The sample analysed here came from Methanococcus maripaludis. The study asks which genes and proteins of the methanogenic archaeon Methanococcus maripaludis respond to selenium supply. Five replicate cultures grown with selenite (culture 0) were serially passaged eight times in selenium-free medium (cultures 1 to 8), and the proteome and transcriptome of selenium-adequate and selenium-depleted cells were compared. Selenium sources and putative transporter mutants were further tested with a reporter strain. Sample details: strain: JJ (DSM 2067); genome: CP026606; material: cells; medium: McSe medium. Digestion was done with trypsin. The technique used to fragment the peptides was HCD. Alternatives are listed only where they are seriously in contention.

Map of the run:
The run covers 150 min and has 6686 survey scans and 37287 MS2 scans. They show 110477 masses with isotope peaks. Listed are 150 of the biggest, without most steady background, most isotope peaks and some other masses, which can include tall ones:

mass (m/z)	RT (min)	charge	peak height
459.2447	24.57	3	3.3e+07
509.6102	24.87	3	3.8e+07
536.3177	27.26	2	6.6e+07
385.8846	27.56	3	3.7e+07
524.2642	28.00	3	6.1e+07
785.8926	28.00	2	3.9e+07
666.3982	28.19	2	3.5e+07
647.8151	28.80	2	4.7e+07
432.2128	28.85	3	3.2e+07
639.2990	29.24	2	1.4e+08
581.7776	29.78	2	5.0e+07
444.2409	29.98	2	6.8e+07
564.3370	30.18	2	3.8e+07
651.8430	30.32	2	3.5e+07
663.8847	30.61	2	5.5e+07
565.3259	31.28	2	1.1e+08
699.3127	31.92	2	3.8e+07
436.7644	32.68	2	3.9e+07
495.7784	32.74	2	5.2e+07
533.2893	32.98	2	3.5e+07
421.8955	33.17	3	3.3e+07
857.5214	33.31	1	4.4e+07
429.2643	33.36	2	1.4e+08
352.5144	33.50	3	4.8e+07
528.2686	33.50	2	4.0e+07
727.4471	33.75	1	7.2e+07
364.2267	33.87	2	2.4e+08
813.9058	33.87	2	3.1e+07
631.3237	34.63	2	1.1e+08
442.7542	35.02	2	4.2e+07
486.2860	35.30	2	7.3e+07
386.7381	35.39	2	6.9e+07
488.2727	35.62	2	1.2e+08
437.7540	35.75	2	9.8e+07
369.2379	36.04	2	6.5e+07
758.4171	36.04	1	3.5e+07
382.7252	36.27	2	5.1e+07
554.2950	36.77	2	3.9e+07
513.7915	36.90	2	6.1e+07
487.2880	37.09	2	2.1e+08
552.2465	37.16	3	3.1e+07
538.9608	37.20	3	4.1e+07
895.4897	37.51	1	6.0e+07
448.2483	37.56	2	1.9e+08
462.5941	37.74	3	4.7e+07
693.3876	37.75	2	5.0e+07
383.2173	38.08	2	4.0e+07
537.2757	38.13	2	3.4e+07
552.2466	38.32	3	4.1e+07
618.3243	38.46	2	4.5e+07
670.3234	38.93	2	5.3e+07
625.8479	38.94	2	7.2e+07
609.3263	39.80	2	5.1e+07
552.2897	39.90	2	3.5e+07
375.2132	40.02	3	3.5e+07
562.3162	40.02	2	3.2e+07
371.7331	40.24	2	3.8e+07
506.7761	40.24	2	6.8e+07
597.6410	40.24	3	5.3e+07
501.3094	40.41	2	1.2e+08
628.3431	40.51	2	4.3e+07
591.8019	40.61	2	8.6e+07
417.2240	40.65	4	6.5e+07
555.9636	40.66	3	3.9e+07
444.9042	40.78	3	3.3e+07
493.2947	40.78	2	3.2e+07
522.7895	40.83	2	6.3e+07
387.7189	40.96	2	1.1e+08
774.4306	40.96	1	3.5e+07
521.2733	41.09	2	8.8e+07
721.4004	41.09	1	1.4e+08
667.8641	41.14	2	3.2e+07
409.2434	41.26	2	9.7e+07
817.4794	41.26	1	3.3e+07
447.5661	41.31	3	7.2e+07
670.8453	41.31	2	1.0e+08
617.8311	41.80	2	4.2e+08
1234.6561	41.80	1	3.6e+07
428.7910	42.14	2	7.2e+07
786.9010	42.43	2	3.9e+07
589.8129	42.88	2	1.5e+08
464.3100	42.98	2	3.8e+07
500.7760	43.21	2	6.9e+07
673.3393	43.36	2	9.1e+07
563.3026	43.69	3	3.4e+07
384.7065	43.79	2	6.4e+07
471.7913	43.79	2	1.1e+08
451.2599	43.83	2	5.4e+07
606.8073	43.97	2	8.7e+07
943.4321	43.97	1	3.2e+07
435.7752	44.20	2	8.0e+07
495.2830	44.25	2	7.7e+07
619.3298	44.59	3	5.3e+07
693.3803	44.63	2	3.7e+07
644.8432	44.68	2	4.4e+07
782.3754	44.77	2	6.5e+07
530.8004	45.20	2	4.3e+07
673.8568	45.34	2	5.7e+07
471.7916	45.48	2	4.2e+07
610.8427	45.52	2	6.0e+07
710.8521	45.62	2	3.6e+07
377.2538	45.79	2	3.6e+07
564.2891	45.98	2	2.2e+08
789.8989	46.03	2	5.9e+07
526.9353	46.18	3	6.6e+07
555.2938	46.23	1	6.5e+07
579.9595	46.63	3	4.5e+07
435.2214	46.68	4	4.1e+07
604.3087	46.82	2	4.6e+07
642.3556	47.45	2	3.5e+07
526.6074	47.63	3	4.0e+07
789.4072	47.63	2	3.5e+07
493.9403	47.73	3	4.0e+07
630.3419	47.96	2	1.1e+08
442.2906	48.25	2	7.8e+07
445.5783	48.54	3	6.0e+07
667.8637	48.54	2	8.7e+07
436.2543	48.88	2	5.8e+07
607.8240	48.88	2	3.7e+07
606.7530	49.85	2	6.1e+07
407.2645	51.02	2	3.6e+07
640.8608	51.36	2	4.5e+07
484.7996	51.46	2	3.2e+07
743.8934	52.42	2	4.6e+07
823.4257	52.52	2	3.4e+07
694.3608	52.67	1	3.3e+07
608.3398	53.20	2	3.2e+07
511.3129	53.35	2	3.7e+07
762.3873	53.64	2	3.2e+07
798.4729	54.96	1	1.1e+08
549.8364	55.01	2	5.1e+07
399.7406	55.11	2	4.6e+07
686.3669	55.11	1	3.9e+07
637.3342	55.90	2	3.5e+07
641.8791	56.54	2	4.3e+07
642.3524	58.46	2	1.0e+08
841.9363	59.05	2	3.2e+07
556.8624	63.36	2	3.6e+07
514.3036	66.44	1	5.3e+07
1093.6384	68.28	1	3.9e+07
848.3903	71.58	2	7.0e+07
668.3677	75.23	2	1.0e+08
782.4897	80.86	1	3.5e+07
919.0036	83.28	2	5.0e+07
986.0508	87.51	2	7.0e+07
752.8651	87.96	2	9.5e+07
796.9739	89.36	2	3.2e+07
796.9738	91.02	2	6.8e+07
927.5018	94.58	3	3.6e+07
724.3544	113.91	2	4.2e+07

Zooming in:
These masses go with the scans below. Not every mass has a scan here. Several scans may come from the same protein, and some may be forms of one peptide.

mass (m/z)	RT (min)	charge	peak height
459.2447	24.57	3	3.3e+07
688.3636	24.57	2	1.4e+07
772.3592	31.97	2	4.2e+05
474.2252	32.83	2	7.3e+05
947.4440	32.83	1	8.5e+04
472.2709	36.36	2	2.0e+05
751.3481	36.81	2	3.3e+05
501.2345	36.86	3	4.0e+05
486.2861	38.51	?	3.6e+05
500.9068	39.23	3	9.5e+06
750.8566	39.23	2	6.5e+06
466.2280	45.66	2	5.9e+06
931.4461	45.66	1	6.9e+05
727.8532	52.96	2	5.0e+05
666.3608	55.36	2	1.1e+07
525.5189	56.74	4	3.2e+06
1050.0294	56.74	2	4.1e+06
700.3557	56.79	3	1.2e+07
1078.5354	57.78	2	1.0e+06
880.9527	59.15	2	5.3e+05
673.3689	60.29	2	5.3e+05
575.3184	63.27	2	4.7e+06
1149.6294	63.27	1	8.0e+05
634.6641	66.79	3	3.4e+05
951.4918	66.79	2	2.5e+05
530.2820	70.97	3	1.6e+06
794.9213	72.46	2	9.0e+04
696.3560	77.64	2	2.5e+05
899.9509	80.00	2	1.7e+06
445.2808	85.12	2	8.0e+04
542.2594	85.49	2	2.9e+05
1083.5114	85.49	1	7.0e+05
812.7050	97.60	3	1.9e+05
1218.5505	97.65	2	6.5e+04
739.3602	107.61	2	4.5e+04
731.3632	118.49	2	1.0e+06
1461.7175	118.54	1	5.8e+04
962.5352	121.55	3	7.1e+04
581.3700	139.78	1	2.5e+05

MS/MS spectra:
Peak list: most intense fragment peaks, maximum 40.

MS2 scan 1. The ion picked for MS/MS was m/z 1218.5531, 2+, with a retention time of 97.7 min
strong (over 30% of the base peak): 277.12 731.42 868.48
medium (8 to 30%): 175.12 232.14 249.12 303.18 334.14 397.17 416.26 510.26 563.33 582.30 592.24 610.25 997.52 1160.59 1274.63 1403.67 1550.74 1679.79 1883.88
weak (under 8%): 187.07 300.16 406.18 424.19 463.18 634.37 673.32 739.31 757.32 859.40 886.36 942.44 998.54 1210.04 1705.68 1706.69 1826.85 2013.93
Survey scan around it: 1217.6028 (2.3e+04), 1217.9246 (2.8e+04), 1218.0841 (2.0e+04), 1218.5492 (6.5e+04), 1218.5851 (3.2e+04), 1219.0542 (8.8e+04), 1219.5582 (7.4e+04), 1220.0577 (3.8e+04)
Possible identities:
#1 EFFEGFEFENYEHPAFIAGR, 0.99
Protein: Phenylalanine--tRNA ligase beta subunit (pheT, A0A2L1CC63)
Identified fragments:
731.42: y7
868.48: y8
277.12: b2
1550.74: y13
303.18: y3
1274.63: y11
997.52: y9
1403.67: y12
334.14: int FEG
175.12: y1
416.26: y4
249.12: a2
1160.59: y10
1883.88: y16
1679.79: y14
592.24: b5-H2O
563.33: y5
232.14: y2
610.25: b5
424.19: b3
187.07: int EG
1210.04: parent-NH3^2
739.31: b6-H2O
1706.69: b13+i
406.18: b3-H2O
1826.85: y15
886.36: b7
942.44: y16^2
634.37: y6
1705.68: b13
463.18: int EGFE
757.32: b6

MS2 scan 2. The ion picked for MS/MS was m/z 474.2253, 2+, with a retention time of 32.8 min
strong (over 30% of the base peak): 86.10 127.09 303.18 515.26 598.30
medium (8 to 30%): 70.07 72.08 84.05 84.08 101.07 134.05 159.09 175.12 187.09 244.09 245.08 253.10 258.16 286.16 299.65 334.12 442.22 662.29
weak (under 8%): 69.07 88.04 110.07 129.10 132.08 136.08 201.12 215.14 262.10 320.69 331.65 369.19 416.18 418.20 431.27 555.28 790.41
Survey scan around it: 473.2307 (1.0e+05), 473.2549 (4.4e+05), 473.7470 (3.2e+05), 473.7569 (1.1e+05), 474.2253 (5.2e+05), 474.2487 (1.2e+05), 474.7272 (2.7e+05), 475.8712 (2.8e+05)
Possible identities:
#1 VWM(ox)PDAGR, 0.99
Protein: Glutamate synthase domain-containing protein 1 (H0S71_08970, A0A7J9P1L1)
Identified fragments:
515.26: y5
303.18: y3
598.30: y6-CH4SO
286.16: b2
662.29: y6
72.08: imm(V)
258.16: a2
175.12: y1
159.09: imm(W)
244.09: int DAG
299.65: y6-CH4SO^2
70.07: imm(P)
334.12: int WM(ox)
442.22: parent-CH4SO^2
331.65: y6^2
418.20: y4
369.19: b3-CH4SO
416.18: y7-NH3^2
88.04: imm(D)

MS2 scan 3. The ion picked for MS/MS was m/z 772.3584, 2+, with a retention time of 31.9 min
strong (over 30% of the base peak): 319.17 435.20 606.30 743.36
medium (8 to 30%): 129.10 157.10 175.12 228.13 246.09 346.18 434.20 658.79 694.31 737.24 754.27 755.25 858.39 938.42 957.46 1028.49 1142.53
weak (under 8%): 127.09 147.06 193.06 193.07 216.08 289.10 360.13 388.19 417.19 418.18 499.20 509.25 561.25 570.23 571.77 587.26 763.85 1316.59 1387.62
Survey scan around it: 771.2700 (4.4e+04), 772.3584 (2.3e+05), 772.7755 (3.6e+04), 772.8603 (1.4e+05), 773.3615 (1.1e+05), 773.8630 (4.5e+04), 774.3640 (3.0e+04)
Possible identities: none found

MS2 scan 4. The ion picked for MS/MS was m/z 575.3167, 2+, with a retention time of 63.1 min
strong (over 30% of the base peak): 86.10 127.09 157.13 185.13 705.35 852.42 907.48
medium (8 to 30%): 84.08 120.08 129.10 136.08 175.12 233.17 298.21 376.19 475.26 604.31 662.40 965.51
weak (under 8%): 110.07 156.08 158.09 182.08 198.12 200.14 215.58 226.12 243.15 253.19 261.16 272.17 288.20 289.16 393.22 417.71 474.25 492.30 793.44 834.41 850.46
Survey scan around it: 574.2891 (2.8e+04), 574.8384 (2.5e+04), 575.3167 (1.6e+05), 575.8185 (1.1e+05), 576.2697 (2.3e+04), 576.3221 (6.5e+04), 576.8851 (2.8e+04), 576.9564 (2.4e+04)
Possible identities:
#1 ALIFTEVSGGR, 0.99
Protein: Helix-turn-helix domain-containing protein (H0S71_02735, A0A2L1CDD2)
Identified fragments:
86.10: imm(L/I)
852.42: y8
705.35: y7
185.13: b2
157.13: a2
175.12: y1
965.51: y9
475.26: y5
604.31: y6
120.08: imm(F)
376.19: y4
233.17: int IF-CO
298.21: b3
834.41: y8-H2O
261.16: int IF
289.16: y3
474.25: y9-H2O^2
417.71: y8-H2O^2
158.09: y1-NH3

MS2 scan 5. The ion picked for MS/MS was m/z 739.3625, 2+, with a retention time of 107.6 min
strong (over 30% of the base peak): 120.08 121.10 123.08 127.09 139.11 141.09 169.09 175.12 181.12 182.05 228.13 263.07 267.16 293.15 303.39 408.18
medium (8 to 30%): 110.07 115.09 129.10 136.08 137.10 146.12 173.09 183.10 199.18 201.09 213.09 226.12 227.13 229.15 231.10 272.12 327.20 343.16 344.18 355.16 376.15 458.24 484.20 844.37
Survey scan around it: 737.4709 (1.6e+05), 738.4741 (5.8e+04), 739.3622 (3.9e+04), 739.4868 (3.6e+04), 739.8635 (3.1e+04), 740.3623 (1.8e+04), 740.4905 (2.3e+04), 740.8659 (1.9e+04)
Possible identities:
#1 AATEEAAEALIEM(ox)L, 0.60
#2 another sequence or form, 0.40
Protein: S-layer protein (TIGR01564 family) (HNP93_001513, A0A7J9P6I4), if the peptide is right
Identified fragments:
408.18: y3
844.37: b9
226.12: b3-H2O
344.18: y3-CH4SO
355.16: b4-H2O
484.20: b5-H2O
115.09: a2

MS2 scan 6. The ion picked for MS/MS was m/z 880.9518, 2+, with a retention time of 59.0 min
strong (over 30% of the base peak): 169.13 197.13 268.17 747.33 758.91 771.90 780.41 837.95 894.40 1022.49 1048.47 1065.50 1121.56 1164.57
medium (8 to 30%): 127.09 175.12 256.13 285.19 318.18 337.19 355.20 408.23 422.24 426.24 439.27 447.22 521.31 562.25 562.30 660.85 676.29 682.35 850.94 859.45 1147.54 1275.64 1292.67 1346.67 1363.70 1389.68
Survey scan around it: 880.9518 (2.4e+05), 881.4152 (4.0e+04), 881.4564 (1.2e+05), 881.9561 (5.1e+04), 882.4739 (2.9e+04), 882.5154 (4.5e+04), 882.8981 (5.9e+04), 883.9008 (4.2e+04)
Possible identities: no peptide assigned

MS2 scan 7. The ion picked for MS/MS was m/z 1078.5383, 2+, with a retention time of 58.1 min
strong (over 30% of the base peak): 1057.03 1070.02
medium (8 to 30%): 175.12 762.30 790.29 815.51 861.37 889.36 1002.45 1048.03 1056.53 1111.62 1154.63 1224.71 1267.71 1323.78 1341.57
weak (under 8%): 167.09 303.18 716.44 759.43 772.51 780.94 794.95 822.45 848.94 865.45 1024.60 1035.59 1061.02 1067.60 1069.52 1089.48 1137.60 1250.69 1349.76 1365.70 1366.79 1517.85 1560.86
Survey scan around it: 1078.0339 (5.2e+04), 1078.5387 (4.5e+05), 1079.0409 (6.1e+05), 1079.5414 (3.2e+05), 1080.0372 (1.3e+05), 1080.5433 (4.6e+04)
Possible identities: no reliable match

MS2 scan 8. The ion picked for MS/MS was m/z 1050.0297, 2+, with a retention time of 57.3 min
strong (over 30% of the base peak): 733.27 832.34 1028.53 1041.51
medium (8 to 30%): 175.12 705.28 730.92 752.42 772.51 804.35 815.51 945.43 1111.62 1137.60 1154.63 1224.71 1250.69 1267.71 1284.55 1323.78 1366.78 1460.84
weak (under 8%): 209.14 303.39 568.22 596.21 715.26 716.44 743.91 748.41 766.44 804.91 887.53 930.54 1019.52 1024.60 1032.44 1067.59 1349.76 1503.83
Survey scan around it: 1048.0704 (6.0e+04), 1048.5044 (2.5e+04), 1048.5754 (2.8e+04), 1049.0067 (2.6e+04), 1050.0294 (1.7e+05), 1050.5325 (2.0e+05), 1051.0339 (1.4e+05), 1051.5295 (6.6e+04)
Possible identities:
#1 SGGC(cam)YAHVISHDVGK(carb)TIVR, 0.90
Protein: Large ribosomal subunit protein uL2 (rpl2, Q6LX08)
Identified fragments:
832.34: b8
733.27: b7
1041.51: parent-NH3^2
1267.71: y11
945.43: b9
1154.63: y10
705.28: a7
804.35: a8
175.12: y1
815.51: y7
1284.55: b12
1250.69: y11-NH3
1366.78: y12
1137.60: y10-NH3
752.42: y13^2
1067.59: y9
715.26: b7-H2O
716.44: y6
1503.83: y13
596.21: b6
930.54: y8
1349.76: y12-NH3
568.22: a6
743.91: y13-NH3^2

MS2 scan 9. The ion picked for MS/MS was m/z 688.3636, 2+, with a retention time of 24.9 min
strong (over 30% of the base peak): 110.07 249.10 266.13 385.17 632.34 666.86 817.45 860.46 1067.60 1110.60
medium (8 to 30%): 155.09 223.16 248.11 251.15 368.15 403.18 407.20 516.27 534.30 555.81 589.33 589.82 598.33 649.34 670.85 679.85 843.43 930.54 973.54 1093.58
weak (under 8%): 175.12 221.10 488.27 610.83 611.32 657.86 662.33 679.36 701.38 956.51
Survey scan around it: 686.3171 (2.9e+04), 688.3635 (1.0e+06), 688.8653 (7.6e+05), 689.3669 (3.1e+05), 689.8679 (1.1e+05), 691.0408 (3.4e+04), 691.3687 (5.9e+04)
Possible identities:
#1 HQHIGK(carb)PSSVSR, 0.20
#2 HQHLGK(carb)PSSVSR, 0.20
#3 another sequence or form, 0.60
Protein: Large ribosomal subunit protein uL2 (rpl2, Q6LX08), if the peptide is right
Identified fragments for the leading candidate:
266.13: b2
632.34: y6
249.10: b2-NH3
1110.60: y10
860.46: y8
110.07: imm(H)
385.17: b3-H2O
973.54: y9
679.85: parent-NH3^2
248.11: b2-H2O
516.27: b4
1093.58: y10-NH3
555.81: y10^2
403.18: b3
843.43: y8-NH3
223.16: int HI-CO
251.15: int HI
175.12: y1
611.32: y11-NH3^2
679.36: parent-H2O^2
610.83: y11-H2O^2
488.27: a4
956.51: y9-NH3

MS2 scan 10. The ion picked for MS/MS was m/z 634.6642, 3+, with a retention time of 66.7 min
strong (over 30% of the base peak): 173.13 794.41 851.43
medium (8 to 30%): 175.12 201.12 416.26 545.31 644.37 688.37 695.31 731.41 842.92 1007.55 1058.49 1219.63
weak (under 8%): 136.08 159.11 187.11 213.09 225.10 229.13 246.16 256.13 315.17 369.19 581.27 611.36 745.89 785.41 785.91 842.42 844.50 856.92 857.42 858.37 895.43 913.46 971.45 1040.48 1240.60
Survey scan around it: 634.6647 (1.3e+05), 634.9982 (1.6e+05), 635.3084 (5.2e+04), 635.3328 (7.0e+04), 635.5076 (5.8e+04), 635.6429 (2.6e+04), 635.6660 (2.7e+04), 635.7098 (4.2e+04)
Possible identities:
#1 SINPDRPDYLSVEGLAR, 0.99
Protein: Phenylalanine--tRNA ligase beta subunit (pheT, A0A2L1CC63)
Identified fragments:
173.13: a2
851.43: y15^2
794.41: y14^2
731.41: y7
545.31: y5
416.26: y4
201.12: b2
688.37: y12^2
175.12: y1
1007.55: y9
644.37: y6
842.92: y15-NH3^2
1219.63: y11
1058.49: b9
136.08: imm(Y)
581.27: int PDRPD
895.43: b8
315.17: b3
369.19: int PDR
842.42: y15-H2O^2
159.11: int SV-CO
844.50: y8
785.91: y14-NH3^2
745.89: y13^2
229.13: y2-NH3
1040.48: b9-H2O
1240.60: b11-H2O
785.41: y14-H2O^2
187.11: int SV
246.16: y2
213.09: int PD

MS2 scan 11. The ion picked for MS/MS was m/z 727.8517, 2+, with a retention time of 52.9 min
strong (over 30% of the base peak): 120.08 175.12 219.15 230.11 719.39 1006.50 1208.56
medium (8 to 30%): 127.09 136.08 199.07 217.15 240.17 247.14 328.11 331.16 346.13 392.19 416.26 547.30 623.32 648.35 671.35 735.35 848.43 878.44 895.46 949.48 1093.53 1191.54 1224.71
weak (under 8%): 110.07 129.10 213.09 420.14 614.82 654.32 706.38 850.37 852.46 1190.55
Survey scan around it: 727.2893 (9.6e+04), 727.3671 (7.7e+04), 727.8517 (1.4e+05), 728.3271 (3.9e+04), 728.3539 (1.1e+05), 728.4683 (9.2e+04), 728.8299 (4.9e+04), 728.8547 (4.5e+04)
Possible identities:
#1 FVN(deam)SGTEATMGAIR, 0.99
Protein: Glutamate-1-semialdehyde 2,1-aminomutase (hemL, Q6M0P5)
Identified fragments:
219.15: a2
120.08: imm(F)
1208.56: y12
175.12: y1
719.39: y7
1006.50: y10
648.35: y6
848.43: y8
1093.53: y11
247.14: b2
416.26: y4
1191.54: y12-NH3
547.30: y5
949.48: y9
1190.55: y12-H2O
654.32: y13^2

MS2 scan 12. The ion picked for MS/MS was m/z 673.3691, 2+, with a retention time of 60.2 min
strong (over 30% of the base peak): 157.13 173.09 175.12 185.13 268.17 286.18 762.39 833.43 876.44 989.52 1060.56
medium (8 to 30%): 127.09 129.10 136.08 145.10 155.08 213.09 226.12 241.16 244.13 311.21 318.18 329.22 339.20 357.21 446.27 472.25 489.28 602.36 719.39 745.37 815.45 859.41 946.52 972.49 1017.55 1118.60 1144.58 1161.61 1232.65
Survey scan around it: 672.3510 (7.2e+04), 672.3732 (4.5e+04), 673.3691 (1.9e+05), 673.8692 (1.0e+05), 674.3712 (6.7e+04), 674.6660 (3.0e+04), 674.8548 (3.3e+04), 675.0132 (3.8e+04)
Possible identities:
#1 IATALNC(cam)LKE(cam)R, 0.40
#2 IATALNC(cam)LK(cam)ER, 0.35
#3 another sequence or form, 0.25
Protein: Glutamate synthase domain-containing protein 1 (H0S71_08970, A0A7J9P1L1), if the peptide is right
Identified fragments for the leading candidate:
876.44: y6
185.13: b2
989.52: y7
157.13: a2
762.39: y5
173.09: int AT
268.17: b3-H2O
286.18: b3
175.12: y1
1060.56: y8
1161.61: y9
339.20: b4-H2O
859.41: y6-NH3
602.36: y4
489.28: y3
226.12: int ATA-H2O
357.21: b4
145.10: int AT-CO
972.49: y7-NH3
1232.65: y10
329.22: a4
244.13: int ATA
155.08: int AT-H2O
1144.58: y9-NH3
745.37: y5-NH3
472.25: y3-NH3

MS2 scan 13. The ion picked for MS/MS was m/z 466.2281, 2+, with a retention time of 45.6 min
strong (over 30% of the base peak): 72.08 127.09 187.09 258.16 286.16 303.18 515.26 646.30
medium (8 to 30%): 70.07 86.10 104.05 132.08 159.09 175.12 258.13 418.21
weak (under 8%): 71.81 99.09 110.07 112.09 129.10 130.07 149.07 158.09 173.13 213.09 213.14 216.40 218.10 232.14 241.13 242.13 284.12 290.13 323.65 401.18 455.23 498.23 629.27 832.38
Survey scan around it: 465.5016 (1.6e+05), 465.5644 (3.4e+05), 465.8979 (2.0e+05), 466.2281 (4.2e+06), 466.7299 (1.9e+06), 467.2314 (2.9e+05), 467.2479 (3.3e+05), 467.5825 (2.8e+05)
Against scan 2, the neutral mass is about 15.99 Da lighter. The peaks in common include that scan's b2, y1, y3, y4 and y5. Moved by the same mass, divided by the ion's charge: scan 2's y6 to 646.30, y6^2 to 323.65.
Possible identities:
#1 VWMPDAGR, 0.99
Protein: Glutamate synthase domain-containing protein 1 (H0S71_08970, A0A7J9P1L1)
Identified fragments:
515.26: y5
286.16: b2
303.18: y3
646.30: y6
72.08: imm(V)
258.16: a2
258.13: y5^2
104.05: imm(M)
175.12: y1
159.09: imm(W)
70.07: imm(P)
418.21: y4
832.38: y7
498.23: y5-NH3
284.12: int PDA
401.18: y4-NH3
213.09: int PD
232.14: y2
158.09: y1-NH3
629.27: b5
112.09: imm(R-NH3)
323.65: y6^2

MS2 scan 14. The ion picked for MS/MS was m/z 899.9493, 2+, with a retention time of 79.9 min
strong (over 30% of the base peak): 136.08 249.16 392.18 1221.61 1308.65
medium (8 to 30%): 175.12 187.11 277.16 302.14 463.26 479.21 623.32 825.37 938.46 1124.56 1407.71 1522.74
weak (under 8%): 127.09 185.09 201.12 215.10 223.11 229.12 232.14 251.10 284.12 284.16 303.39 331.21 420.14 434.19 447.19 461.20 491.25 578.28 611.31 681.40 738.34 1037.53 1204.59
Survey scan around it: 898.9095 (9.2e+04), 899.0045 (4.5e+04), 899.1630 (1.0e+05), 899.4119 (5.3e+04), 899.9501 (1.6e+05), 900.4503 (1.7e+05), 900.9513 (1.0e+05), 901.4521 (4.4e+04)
Possible identities:
#1 YLDVSPSVISDYEVGR, 0.99
Protein: Helix-turn-helix domain-containing protein (H0S71_02735, A0A2L1CDD2)
Identified fragments:
1221.61: y11
392.18: b3
1308.65: y12
136.08: imm(Y)
249.16: a2
623.32: y5
938.46: y8
825.37: y7
277.16: b2
1522.74: y14
302.14: int DVS
1124.56: y10
187.11: int VS
1407.71: y13
463.26: a4
175.12: y1
479.21: int ISDY
331.21: y3
1037.53: y9
738.34: y6
201.12: int IS
215.10: int DV
578.28: b5
232.14: y2
229.12: int LD
284.12: int DVS-H2O
611.31: y11^2
284.16: int VSP
185.09: int SP
491.25: b4
1204.59: y11-NH3

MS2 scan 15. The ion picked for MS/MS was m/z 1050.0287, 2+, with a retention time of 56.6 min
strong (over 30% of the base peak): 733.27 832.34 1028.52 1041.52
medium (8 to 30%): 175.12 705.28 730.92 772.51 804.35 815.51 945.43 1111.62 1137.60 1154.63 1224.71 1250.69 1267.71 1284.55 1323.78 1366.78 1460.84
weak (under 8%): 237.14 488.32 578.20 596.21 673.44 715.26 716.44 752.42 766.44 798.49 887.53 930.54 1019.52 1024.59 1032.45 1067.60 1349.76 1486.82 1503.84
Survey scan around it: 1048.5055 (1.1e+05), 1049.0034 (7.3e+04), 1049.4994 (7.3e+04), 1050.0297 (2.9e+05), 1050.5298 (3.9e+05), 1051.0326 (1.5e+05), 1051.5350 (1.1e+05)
Same precursor as scan 8. Recurring here: that scan's y7, y8, y9, y10, y11, y12, y13 and y13^2.
Possible identities:
#1 SGGC(cam)YAHVISHDVGK(carb)TIVR, 0.90
Protein: Large ribosomal subunit protein uL2 (rpl2, Q6LX08)
Identified fragments:
832.34: b8
733.27: b7
1041.52: parent-NH3^2
945.43: b9
1267.71: y11
1154.63: y10
705.28: a7
815.51: y7
175.12: y1
804.35: a8
1250.69: y11-NH3
1284.55: b12
1366.78: y12
1137.60: y10-NH3
752.42: y13^2
1067.60: y9
596.21: b6
716.44: y6
1349.76: y12-NH3
930.54: y8
488.32: y4
578.20: b6-H2O
1503.84: y13
1486.82: y13-NH3
715.26: b7-H2O
237.14: int HV
798.49: y7-NH3

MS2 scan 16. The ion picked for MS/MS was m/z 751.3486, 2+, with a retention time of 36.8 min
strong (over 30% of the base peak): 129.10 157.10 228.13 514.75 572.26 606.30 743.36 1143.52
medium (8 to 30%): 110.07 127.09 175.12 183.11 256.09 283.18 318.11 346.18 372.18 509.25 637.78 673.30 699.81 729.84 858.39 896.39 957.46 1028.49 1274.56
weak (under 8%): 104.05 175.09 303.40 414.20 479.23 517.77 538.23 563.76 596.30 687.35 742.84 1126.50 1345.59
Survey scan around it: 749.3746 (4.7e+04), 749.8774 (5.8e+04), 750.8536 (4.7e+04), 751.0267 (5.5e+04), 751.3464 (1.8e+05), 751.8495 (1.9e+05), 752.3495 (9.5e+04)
Possible identities:
#1 GVAMN(deam)AVDHPYGGGR, 0.99
Protein: Large ribosomal subunit protein uL2 (rpl2, Q6LX08)
Identified fragments:
606.30: y6
743.36: y7
228.13: b3
1143.52: y11
157.10: b2
129.10: a2
572.26: y11^2
514.75: y10^2
858.39: y8
957.46: y9
637.78: y12^2
1028.49: y10
673.30: y13^2
346.18: y4
1274.56: y12
175.12: y1
110.07: imm(H)
509.25: y5
318.11: int AMN(deam)
372.18: y7^2
896.39: b9
104.05: imm(M)
1345.59: y13
479.23: y9^2
563.76: y11-NH3^2
742.84: parent-NH3^2
1126.50: y11-NH3

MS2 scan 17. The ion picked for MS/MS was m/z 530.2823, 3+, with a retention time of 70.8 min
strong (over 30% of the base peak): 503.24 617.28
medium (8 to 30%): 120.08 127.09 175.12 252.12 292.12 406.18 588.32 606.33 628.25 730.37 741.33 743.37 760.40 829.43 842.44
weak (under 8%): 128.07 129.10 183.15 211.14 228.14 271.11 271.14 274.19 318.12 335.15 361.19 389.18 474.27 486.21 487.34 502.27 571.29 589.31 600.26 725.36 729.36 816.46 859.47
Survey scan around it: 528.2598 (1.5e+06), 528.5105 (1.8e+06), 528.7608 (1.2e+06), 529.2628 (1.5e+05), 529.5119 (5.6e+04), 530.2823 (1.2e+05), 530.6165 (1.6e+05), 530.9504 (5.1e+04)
Possible identities: unidentified

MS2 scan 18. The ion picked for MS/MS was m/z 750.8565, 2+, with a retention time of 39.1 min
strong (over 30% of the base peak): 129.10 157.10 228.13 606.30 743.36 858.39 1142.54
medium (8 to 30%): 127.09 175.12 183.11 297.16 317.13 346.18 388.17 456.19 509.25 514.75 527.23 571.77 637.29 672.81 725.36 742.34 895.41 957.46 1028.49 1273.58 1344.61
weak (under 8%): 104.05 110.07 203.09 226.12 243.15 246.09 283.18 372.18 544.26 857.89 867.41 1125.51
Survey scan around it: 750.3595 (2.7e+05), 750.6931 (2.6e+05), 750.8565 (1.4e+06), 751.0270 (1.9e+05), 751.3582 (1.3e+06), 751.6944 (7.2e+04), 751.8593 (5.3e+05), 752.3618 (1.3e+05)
Compared with scan 16, the neutral mass is about 0.98 Da lighter. The peaks in common include that scan's y5, y6, y7, y7^2, y8, y9, y10 and y10^2. Moved by the same mass, divided by the ion's charge: that scan's b9 to 895.41, y11 to 1142.54, y11^2 to 571.77, y12 to 1273.58, y12^2 to 637.29.
Possible identities:
#1 GVAMNAVDHPYGGGR, 0.99
Protein: Large ribosomal subunit protein uL2 (rpl2, Q6LX08)
Identified fragments:
743.36: y7
606.30: y6
228.13: b3
858.39: y8
1142.54: y11
157.10: b2
129.10: a2
957.46: y9
1028.49: y10
672.81: y13^2
637.29: y12^2
346.18: y4
571.77: y11^2
317.13: int AMN
1273.58: y12
742.34: parent-NH3^2
175.12: y1
895.41: b9
527.23: b6-NH3
509.25: y5
456.19: b5-NH3
514.75: y10^2
1344.61: y13
388.17: int AMNA
544.26: b6
867.41: a9
246.09: int MN
1125.51: y11-NH3
203.09: int AM
110.07: imm(H)
372.18: y7^2
104.05: imm(M)

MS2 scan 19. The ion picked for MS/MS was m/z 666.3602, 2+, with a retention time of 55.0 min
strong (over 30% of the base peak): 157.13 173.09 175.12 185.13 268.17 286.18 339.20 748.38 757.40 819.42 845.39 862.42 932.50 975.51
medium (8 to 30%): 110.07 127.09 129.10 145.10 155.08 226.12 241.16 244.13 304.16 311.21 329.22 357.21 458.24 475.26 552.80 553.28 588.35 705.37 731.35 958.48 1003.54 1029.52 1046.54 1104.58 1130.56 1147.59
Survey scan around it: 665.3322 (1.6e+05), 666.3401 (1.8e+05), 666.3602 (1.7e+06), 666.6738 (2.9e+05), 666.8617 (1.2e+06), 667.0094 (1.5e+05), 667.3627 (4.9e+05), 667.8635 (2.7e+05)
Possible identities:
#1 IATALNC(cam)LK(carb)ER, 0.90
Protein: Glutamate synthase domain-containing protein 1 (H0S71_08970, A0A7J9P1L1)
Identified fragments:
862.42: y6
185.13: b2
157.13: a2
975.51: y7
286.18: b3
845.39: y6-NH3
268.17: b3-H2O
173.09: int AT
339.20: b4-H2O
748.38: y5
175.12: y1
1046.54: y8
958.48: y7-NH3
304.16: y2
475.26: y3
357.21: b4
1147.59: y9
226.12: int ATA-H2O
145.10: int AT-CO
588.35: y4
1130.56: y9-NH3
329.22: a4
1029.52: y8-NH3
731.35: y5-NH3
458.24: y3-NH3
244.13: int ATA
155.08: int AT-H2O

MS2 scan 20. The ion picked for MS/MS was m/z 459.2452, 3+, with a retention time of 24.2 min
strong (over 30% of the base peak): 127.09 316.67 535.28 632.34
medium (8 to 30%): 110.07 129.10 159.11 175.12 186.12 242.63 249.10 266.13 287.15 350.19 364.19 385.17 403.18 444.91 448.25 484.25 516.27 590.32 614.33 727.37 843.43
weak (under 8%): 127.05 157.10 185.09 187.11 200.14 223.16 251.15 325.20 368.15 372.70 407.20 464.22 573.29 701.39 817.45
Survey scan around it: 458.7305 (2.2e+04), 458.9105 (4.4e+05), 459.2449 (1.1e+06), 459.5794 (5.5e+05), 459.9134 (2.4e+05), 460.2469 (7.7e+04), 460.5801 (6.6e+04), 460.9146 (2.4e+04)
Possible identities:
#1 HQHIGK(carb)PSSVSR, 0.45
#2 HQHLGK(carb)PSSVSR, 0.45
Protein: Large ribosomal subunit protein uL2 (rpl2, Q6LX08)
Identified fragments for the leading candidate:
632.34: y6
316.67: y6^2
535.28: y5
385.17: b3-H2O
110.07: imm(H)
448.25: y4
403.18: b3
287.15: b5^2
266.13: b2
175.12: y1
614.33: y6-H2O
516.27: b4
159.11: int SV-CO
364.19: b6-NH3^2
249.10: b2-NH3
843.43: y8-NH3
727.37: b6-NH3
372.70: b6^2
187.11: int SV
573.29: b5
251.15: int HI
223.16: int HI-CO
185.09: int PS
157.10: int PS-CO

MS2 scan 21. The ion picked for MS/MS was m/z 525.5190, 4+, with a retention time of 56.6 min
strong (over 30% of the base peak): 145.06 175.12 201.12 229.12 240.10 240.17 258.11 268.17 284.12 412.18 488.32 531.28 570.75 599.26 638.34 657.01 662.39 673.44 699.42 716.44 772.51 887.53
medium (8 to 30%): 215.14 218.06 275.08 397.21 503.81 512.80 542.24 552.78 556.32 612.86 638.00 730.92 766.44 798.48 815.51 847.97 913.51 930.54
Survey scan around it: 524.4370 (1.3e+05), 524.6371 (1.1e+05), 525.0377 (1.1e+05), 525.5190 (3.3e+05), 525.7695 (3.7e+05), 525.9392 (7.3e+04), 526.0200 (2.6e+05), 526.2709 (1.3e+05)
Same neutral mass and time as scan 15, whose y4, y6, y7 and y8 are here too. So it is probably the same peptide, though this scan can't settle it alone.
Possible identities: unassigned

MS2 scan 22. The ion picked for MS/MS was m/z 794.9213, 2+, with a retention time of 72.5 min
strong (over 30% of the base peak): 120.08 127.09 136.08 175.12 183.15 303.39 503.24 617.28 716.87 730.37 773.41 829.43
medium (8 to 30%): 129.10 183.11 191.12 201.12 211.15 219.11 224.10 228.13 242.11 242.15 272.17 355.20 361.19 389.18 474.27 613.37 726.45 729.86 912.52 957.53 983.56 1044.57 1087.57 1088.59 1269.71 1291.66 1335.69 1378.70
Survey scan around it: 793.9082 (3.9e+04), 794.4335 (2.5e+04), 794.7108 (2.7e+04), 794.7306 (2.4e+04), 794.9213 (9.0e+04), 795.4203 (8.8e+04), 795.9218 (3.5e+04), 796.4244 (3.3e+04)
Possible identities: not identified

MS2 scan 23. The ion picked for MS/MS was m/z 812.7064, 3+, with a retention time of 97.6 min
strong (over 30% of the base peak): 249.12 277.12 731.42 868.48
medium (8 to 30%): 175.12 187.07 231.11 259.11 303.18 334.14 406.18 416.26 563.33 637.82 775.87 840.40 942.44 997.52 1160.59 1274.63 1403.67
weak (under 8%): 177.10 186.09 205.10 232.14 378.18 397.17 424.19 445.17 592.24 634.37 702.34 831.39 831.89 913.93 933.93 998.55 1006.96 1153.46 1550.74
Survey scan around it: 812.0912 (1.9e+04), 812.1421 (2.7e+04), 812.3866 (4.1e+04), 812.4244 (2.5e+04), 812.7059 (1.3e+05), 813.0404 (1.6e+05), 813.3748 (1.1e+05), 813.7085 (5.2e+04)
The same neutral mass as scan 1, in a different charge state and at about the same time. Shared peaks include scan 1's y7, y8, y9, y10, y11, y12, y13 and y16^2.
Possible identities:
#1 EFFEGFEFENYEHPAFIAGR, 0.99
Protein: Phenylalanine--tRNA ligase beta subunit (pheT, A0A2L1CC63)
Identified fragments:
731.42: y7
249.12: a2
277.12: b2
868.48: y8
334.14: int FEG
997.52: y9
942.44: y16^2
303.18: y3
775.87: y13^2
187.07: int EG
1274.63: y11
1160.59: y10
259.11: b2-H2O
406.18: b3-H2O
840.40: y14^2
416.26: y4
175.12: y1
563.33: y5
1403.67: y12
637.82: y11^2
177.10: int GF-CO
831.89: y14-NH3^2
702.34: y12^2
634.37: y6
232.14: y2
424.19: b3
205.10: int GF
913.93: y15^2
1550.74: y13
1006.96: y17^2
831.39: y14-H2O^2
933.93: y16-NH3^2
592.24: b5-H2O

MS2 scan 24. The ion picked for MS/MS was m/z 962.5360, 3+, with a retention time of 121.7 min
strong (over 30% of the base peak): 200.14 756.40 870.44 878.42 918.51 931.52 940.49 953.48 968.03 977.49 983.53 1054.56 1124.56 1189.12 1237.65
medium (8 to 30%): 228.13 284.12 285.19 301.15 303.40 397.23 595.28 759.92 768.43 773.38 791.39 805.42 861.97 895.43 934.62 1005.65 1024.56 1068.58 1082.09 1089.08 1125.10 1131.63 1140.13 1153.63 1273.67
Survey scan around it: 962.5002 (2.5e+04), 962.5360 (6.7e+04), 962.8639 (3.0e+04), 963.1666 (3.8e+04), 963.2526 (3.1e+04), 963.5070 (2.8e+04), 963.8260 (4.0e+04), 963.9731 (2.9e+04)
Possible identities:
#1 IKLRPLVAAEK(hib)DDLLFVSSEESAIR, 0.30
#2 IK(hib)LRPLVAAEKDDLLFVSSEESAIR, 0.05
#3 another sequence or form, 0.65
Protein: Glutamate synthase domain-containing protein 1 (H0S71_08970, A0A7J9P1L1), if the peptide is right
Identified fragments for the leading candidate:
1124.56: y10
878.42: y8
953.48: y16-H2O^2
977.49: y9
1237.65: y11
791.39: y7
773.38: y7-H2O

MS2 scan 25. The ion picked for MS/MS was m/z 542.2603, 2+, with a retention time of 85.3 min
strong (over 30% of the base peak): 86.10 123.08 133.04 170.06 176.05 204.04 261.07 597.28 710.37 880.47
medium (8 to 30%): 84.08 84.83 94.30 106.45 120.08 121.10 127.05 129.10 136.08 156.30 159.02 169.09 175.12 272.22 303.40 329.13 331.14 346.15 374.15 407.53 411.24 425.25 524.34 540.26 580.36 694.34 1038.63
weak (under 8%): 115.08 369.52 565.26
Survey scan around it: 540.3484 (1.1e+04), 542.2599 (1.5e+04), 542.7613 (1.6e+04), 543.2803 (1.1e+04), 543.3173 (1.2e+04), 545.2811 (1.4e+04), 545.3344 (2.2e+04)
Possible identities:
#1 (carb)-C(cam)GIIGFMSR, 0.90
Protein: Glutamate synthase domain-containing protein 1 (H0S71_08970, A0A7J9P1L1)
Identified fragments:
710.37: y6
597.28: y5
261.07: b2
880.47: y8
86.10: imm(L/I)
204.04: b1
176.05: a1
133.04: imm(C(cam))
175.12: y1
346.15: a3
374.15: b3
540.26: y4
120.08: imm(F)

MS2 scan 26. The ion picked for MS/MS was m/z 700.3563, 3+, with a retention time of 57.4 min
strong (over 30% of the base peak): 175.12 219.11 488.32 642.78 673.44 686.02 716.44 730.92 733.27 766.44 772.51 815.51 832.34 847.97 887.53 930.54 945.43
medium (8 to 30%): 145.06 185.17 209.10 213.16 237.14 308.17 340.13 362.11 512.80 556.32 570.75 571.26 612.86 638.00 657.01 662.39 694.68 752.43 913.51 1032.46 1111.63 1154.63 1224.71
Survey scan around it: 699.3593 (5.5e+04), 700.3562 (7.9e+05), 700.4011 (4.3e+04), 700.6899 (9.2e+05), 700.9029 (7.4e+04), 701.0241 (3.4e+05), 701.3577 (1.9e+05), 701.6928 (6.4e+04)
Possible identities:
#1 SGGC(cam)YAHVISHDVGK(carb)TIVR, 0.30
#2 (carb)-SGGC(cam)YAHVISHDVGKTIVR, 0.25
#3 another sequence or form, 0.45
Protein: Large ribosomal subunit protein uL2 (rpl2, Q6LX08), if the peptide is right
Identified fragments for the leading candidate:
642.78: b12^2
716.44: y6
815.51: y7
175.12: y1
930.54: y8
488.32: y4
945.43: b9
832.34: b8
733.27: b7
362.11: b4
213.16: int VI
145.06: b2
913.51: y8-NH3
308.17: int AHV
694.68: parent-NH3^3
1032.46: b10
185.17: int VI-CO
340.13: int SHD
752.43: y13^2
237.14: int HV
209.10: int AH
1154.63: y10

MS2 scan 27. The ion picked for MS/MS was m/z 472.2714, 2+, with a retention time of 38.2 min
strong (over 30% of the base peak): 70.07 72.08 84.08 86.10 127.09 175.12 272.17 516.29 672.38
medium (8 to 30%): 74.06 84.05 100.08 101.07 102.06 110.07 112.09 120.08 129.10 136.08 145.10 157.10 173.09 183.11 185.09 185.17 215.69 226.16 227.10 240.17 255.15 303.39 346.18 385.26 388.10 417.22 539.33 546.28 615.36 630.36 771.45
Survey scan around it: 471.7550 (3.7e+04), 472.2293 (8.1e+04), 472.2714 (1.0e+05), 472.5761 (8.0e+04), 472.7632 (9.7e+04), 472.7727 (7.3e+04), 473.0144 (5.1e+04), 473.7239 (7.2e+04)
Possible identities:
#1 ATVGVVAGGGR, 0.99
Protein: Large ribosomal subunit protein uL2 (rpl2, Q6LX08)
Identified fragments:
72.08: imm(V)
175.12: y1
672.38: y8
516.29: y6
417.22: y5
173.09: b2
346.18: y4
145.10: a2
74.06: imm(T)
112.09: imm(R-NH3)
615.36: y7
771.45: y9

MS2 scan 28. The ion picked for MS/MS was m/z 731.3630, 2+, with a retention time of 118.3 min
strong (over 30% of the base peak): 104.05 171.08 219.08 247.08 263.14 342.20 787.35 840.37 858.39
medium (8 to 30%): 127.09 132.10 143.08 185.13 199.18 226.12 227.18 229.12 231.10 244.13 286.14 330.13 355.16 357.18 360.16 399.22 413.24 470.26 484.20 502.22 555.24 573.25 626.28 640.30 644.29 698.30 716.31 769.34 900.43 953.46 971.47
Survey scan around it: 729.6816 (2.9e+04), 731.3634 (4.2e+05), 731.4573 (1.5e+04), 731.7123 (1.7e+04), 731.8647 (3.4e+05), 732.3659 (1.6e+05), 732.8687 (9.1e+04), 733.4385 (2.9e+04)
Possible identities:
#1 AATEEAAEALIEML, 0.99
Protein: S-layer protein (TIGR01564 family) (HNP93_001513, A0A7J9P6I4)
Identified fragments:
104.05: imm(M)
263.14: y2
132.10: y1
644.29: b7
555.24: b6-H2O
573.25: b6
484.20: b5-H2O
626.28: b7-H2O
502.22: b5
355.16: b4-H2O
143.08: b2
244.13: b3
330.13: int EEA
226.12: b3-H2O

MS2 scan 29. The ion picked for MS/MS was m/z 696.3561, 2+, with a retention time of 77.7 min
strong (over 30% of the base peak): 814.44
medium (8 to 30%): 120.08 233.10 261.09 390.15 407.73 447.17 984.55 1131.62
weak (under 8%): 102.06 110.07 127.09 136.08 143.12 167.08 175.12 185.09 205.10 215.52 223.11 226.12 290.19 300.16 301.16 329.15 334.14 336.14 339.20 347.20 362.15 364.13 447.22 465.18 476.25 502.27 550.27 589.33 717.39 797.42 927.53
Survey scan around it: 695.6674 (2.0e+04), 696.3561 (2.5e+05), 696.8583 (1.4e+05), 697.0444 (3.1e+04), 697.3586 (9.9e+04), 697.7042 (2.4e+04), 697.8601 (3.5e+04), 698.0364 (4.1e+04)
Possible identities:
#1 EMFGIPQIETAR, 0.99
Protein: Helix-turn-helix domain-containing protein (H0S71_02735, A0A2L1CDD2)
Identified fragments:
814.44: y7
120.08: imm(F)
390.15: b3-H2O
984.55: y9
233.10: a2
407.73: y7^2
1131.62: y10
447.17: b4-H2O
261.09: b2
226.12: int PQ
465.18: b4
175.12: y1
589.33: y5
205.10: int FG
717.39: y6
347.20: y3
797.42: y7-NH3
927.53: y8
336.14: int MFG
102.06: a1
339.20: int IPQ

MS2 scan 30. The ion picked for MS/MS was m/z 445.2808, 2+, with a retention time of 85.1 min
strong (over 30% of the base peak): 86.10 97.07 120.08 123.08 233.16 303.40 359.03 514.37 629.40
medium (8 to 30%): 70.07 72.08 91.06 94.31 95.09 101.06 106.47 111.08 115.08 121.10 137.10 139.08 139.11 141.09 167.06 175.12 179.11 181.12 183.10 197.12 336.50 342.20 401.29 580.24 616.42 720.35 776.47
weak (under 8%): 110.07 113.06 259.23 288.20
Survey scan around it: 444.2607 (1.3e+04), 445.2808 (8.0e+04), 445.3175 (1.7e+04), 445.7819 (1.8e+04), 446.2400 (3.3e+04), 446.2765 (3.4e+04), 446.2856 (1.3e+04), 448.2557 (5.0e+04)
Possible identities:
#1 LFDLLIR, 0.99
Protein: Glutamate synthase domain-containing protein 1 (H0S71_08970, A0A7J9P1L1)
Identified fragments:
86.10: imm(L/I)
629.40: y5
120.08: imm(F)
233.16: a2
514.37: y4
175.12: y1
776.47: y6
401.29: y3
342.20: int DLL
288.20: y2

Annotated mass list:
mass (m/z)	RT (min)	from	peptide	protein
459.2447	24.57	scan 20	HQHIGK(carb)PSSVSR (I or L uncertain)	rpl2
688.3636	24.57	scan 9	HQHIGK(carb)PSSVSR (only a guess)	rpl2, if the peptide is right
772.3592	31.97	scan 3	unknown	-
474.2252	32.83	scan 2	VWM(ox)PDAGR	Glutamate synthase domain-containing protein 1 (A0A7J9P1L1)
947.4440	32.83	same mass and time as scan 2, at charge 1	VWM(ox)PDAGR	Glutamate synthase domain-containing protein 1 (A0A7J9P1L1)
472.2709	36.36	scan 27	ATVGVVAGGGR	rpl2
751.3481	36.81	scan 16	GVAMN(deam)AVDHPYGGGR	rpl2
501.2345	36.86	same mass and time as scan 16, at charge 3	GVAMN(deam)AVDHPYGGGR	rpl2
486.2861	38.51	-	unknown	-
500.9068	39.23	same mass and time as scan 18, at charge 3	GVAMNAVDHPYGGGR	rpl2
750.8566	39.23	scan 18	GVAMNAVDHPYGGGR	rpl2
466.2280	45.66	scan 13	VWMPDAGR	Glutamate synthase domain-containing protein 1 (A0A7J9P1L1)
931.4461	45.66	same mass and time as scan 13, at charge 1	VWMPDAGR	Glutamate synthase domain-containing protein 1 (A0A7J9P1L1)
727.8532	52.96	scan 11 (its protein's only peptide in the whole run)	FVN(deam)SGTEATMGAIR	hemL (rests on one peptide)
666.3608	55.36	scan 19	IATALNC(cam)LK(carb)ER	Glutamate synthase domain-containing protein 1 (A0A7J9P1L1)
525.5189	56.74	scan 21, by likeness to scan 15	SGGC(cam)YAHVISHDVGK(carb)TIVR	rpl2
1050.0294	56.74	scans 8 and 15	SGGC(cam)YAHVISHDVGK(carb)TIVR	rpl2
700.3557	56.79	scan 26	SGGC(cam)YAHVISHDVGK(carb)TIVR (only a guess)	rpl2, if the peptide is right
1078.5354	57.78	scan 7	unknown	-
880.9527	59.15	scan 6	unknown	-
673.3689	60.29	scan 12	IATALNC(cam)LKE(cam)R (only a guess)	Glutamate synthase domain-containing protein 1 (A0A7J9P1L1), if the peptide is right
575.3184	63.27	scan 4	ALIFTEVSGGR	Helix-turn-helix domain-containing protein (A0A2L1CDD2)
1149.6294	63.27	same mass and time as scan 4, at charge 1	ALIFTEVSGGR	Helix-turn-helix domain-containing protein (A0A2L1CDD2)
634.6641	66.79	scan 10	SINPDRPDYLSVEGLAR	pheT
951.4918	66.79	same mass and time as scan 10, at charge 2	SINPDRPDYLSVEGLAR	pheT
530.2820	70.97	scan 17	unknown	-
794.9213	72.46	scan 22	unknown	-
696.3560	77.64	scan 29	EMFGIPQIETAR	Helix-turn-helix domain-containing protein (A0A2L1CDD2)
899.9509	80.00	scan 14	YLDVSPSVISDYEVGR	Helix-turn-helix domain-containing protein (A0A2L1CDD2)
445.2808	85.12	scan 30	LFDLLIR	Glutamate synthase domain-containing protein 1 (A0A7J9P1L1)
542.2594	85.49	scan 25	(carb)-C(cam)GIIGFMSR	Glutamate synthase domain-containing protein 1 (A0A7J9P1L1)
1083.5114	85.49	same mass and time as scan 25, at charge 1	(carb)-C(cam)GIIGFMSR	Glutamate synthase domain-containing protein 1 (A0A7J9P1L1)
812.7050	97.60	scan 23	EFFEGFEFENYEHPAFIAGR	pheT
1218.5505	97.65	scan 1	EFFEGFEFENYEHPAFIAGR	pheT
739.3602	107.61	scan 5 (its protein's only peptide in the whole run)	AATEEAAEALIEM(ox)L (uncertain)	S-layer protein (TIGR01564 family) (A0A7J9P6I4), if the peptide is right (rests on one peptide)
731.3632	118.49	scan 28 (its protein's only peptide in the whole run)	AATEEAAEALIEML	S-layer protein (TIGR01564 family) (A0A7J9P6I4) (rests on one peptide)
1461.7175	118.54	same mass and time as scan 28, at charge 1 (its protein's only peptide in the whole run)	AATEEAAEALIEML	S-layer protein (TIGR01564 family) (A0A7J9P6I4) (rests on one peptide)
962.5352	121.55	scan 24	IKLRPLVAAEK(hib)DDLLFVSSEESAIR (only a guess)	Glutamate synthase domain-containing protein 1 (A0A7J9P1L1), if the peptide is right
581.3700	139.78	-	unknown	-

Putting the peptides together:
- Scans 1, 10 and 23: 2 peptides of Phenylalanine--tRNA ligase beta subunit (pheT, A0A2L1CC63). These scans cover residues 55-71 and 496-515 of its 554 residues.
- Scans 2, 13, 19, 25 and 30: 4 peptides of Glutamate synthase domain-containing protein 1 (H0S71_08970, A0A7J9P1L1). These scans cover residues 2-10, 20-30, 229-235 and 346-353 of its 363 residues. Scans 12 and 24 may belong here too.
- Scans 4, 14 and 29: 3 peptides of Helix-turn-helix domain-containing protein (H0S71_02735, A0A2L1CDD2). These scans cover residues 27-54 and 162-172 of its 229 residues.
- Scans 8, 15, 16, 18, 20 and 27: 4 peptides of Large ribosomal subunit protein uL2 (rpl2, Q6LX08). These scans cover residues 125-143, 158-168 and 195-221 of its 240 residues. Scans 9 and 26 may belong here too.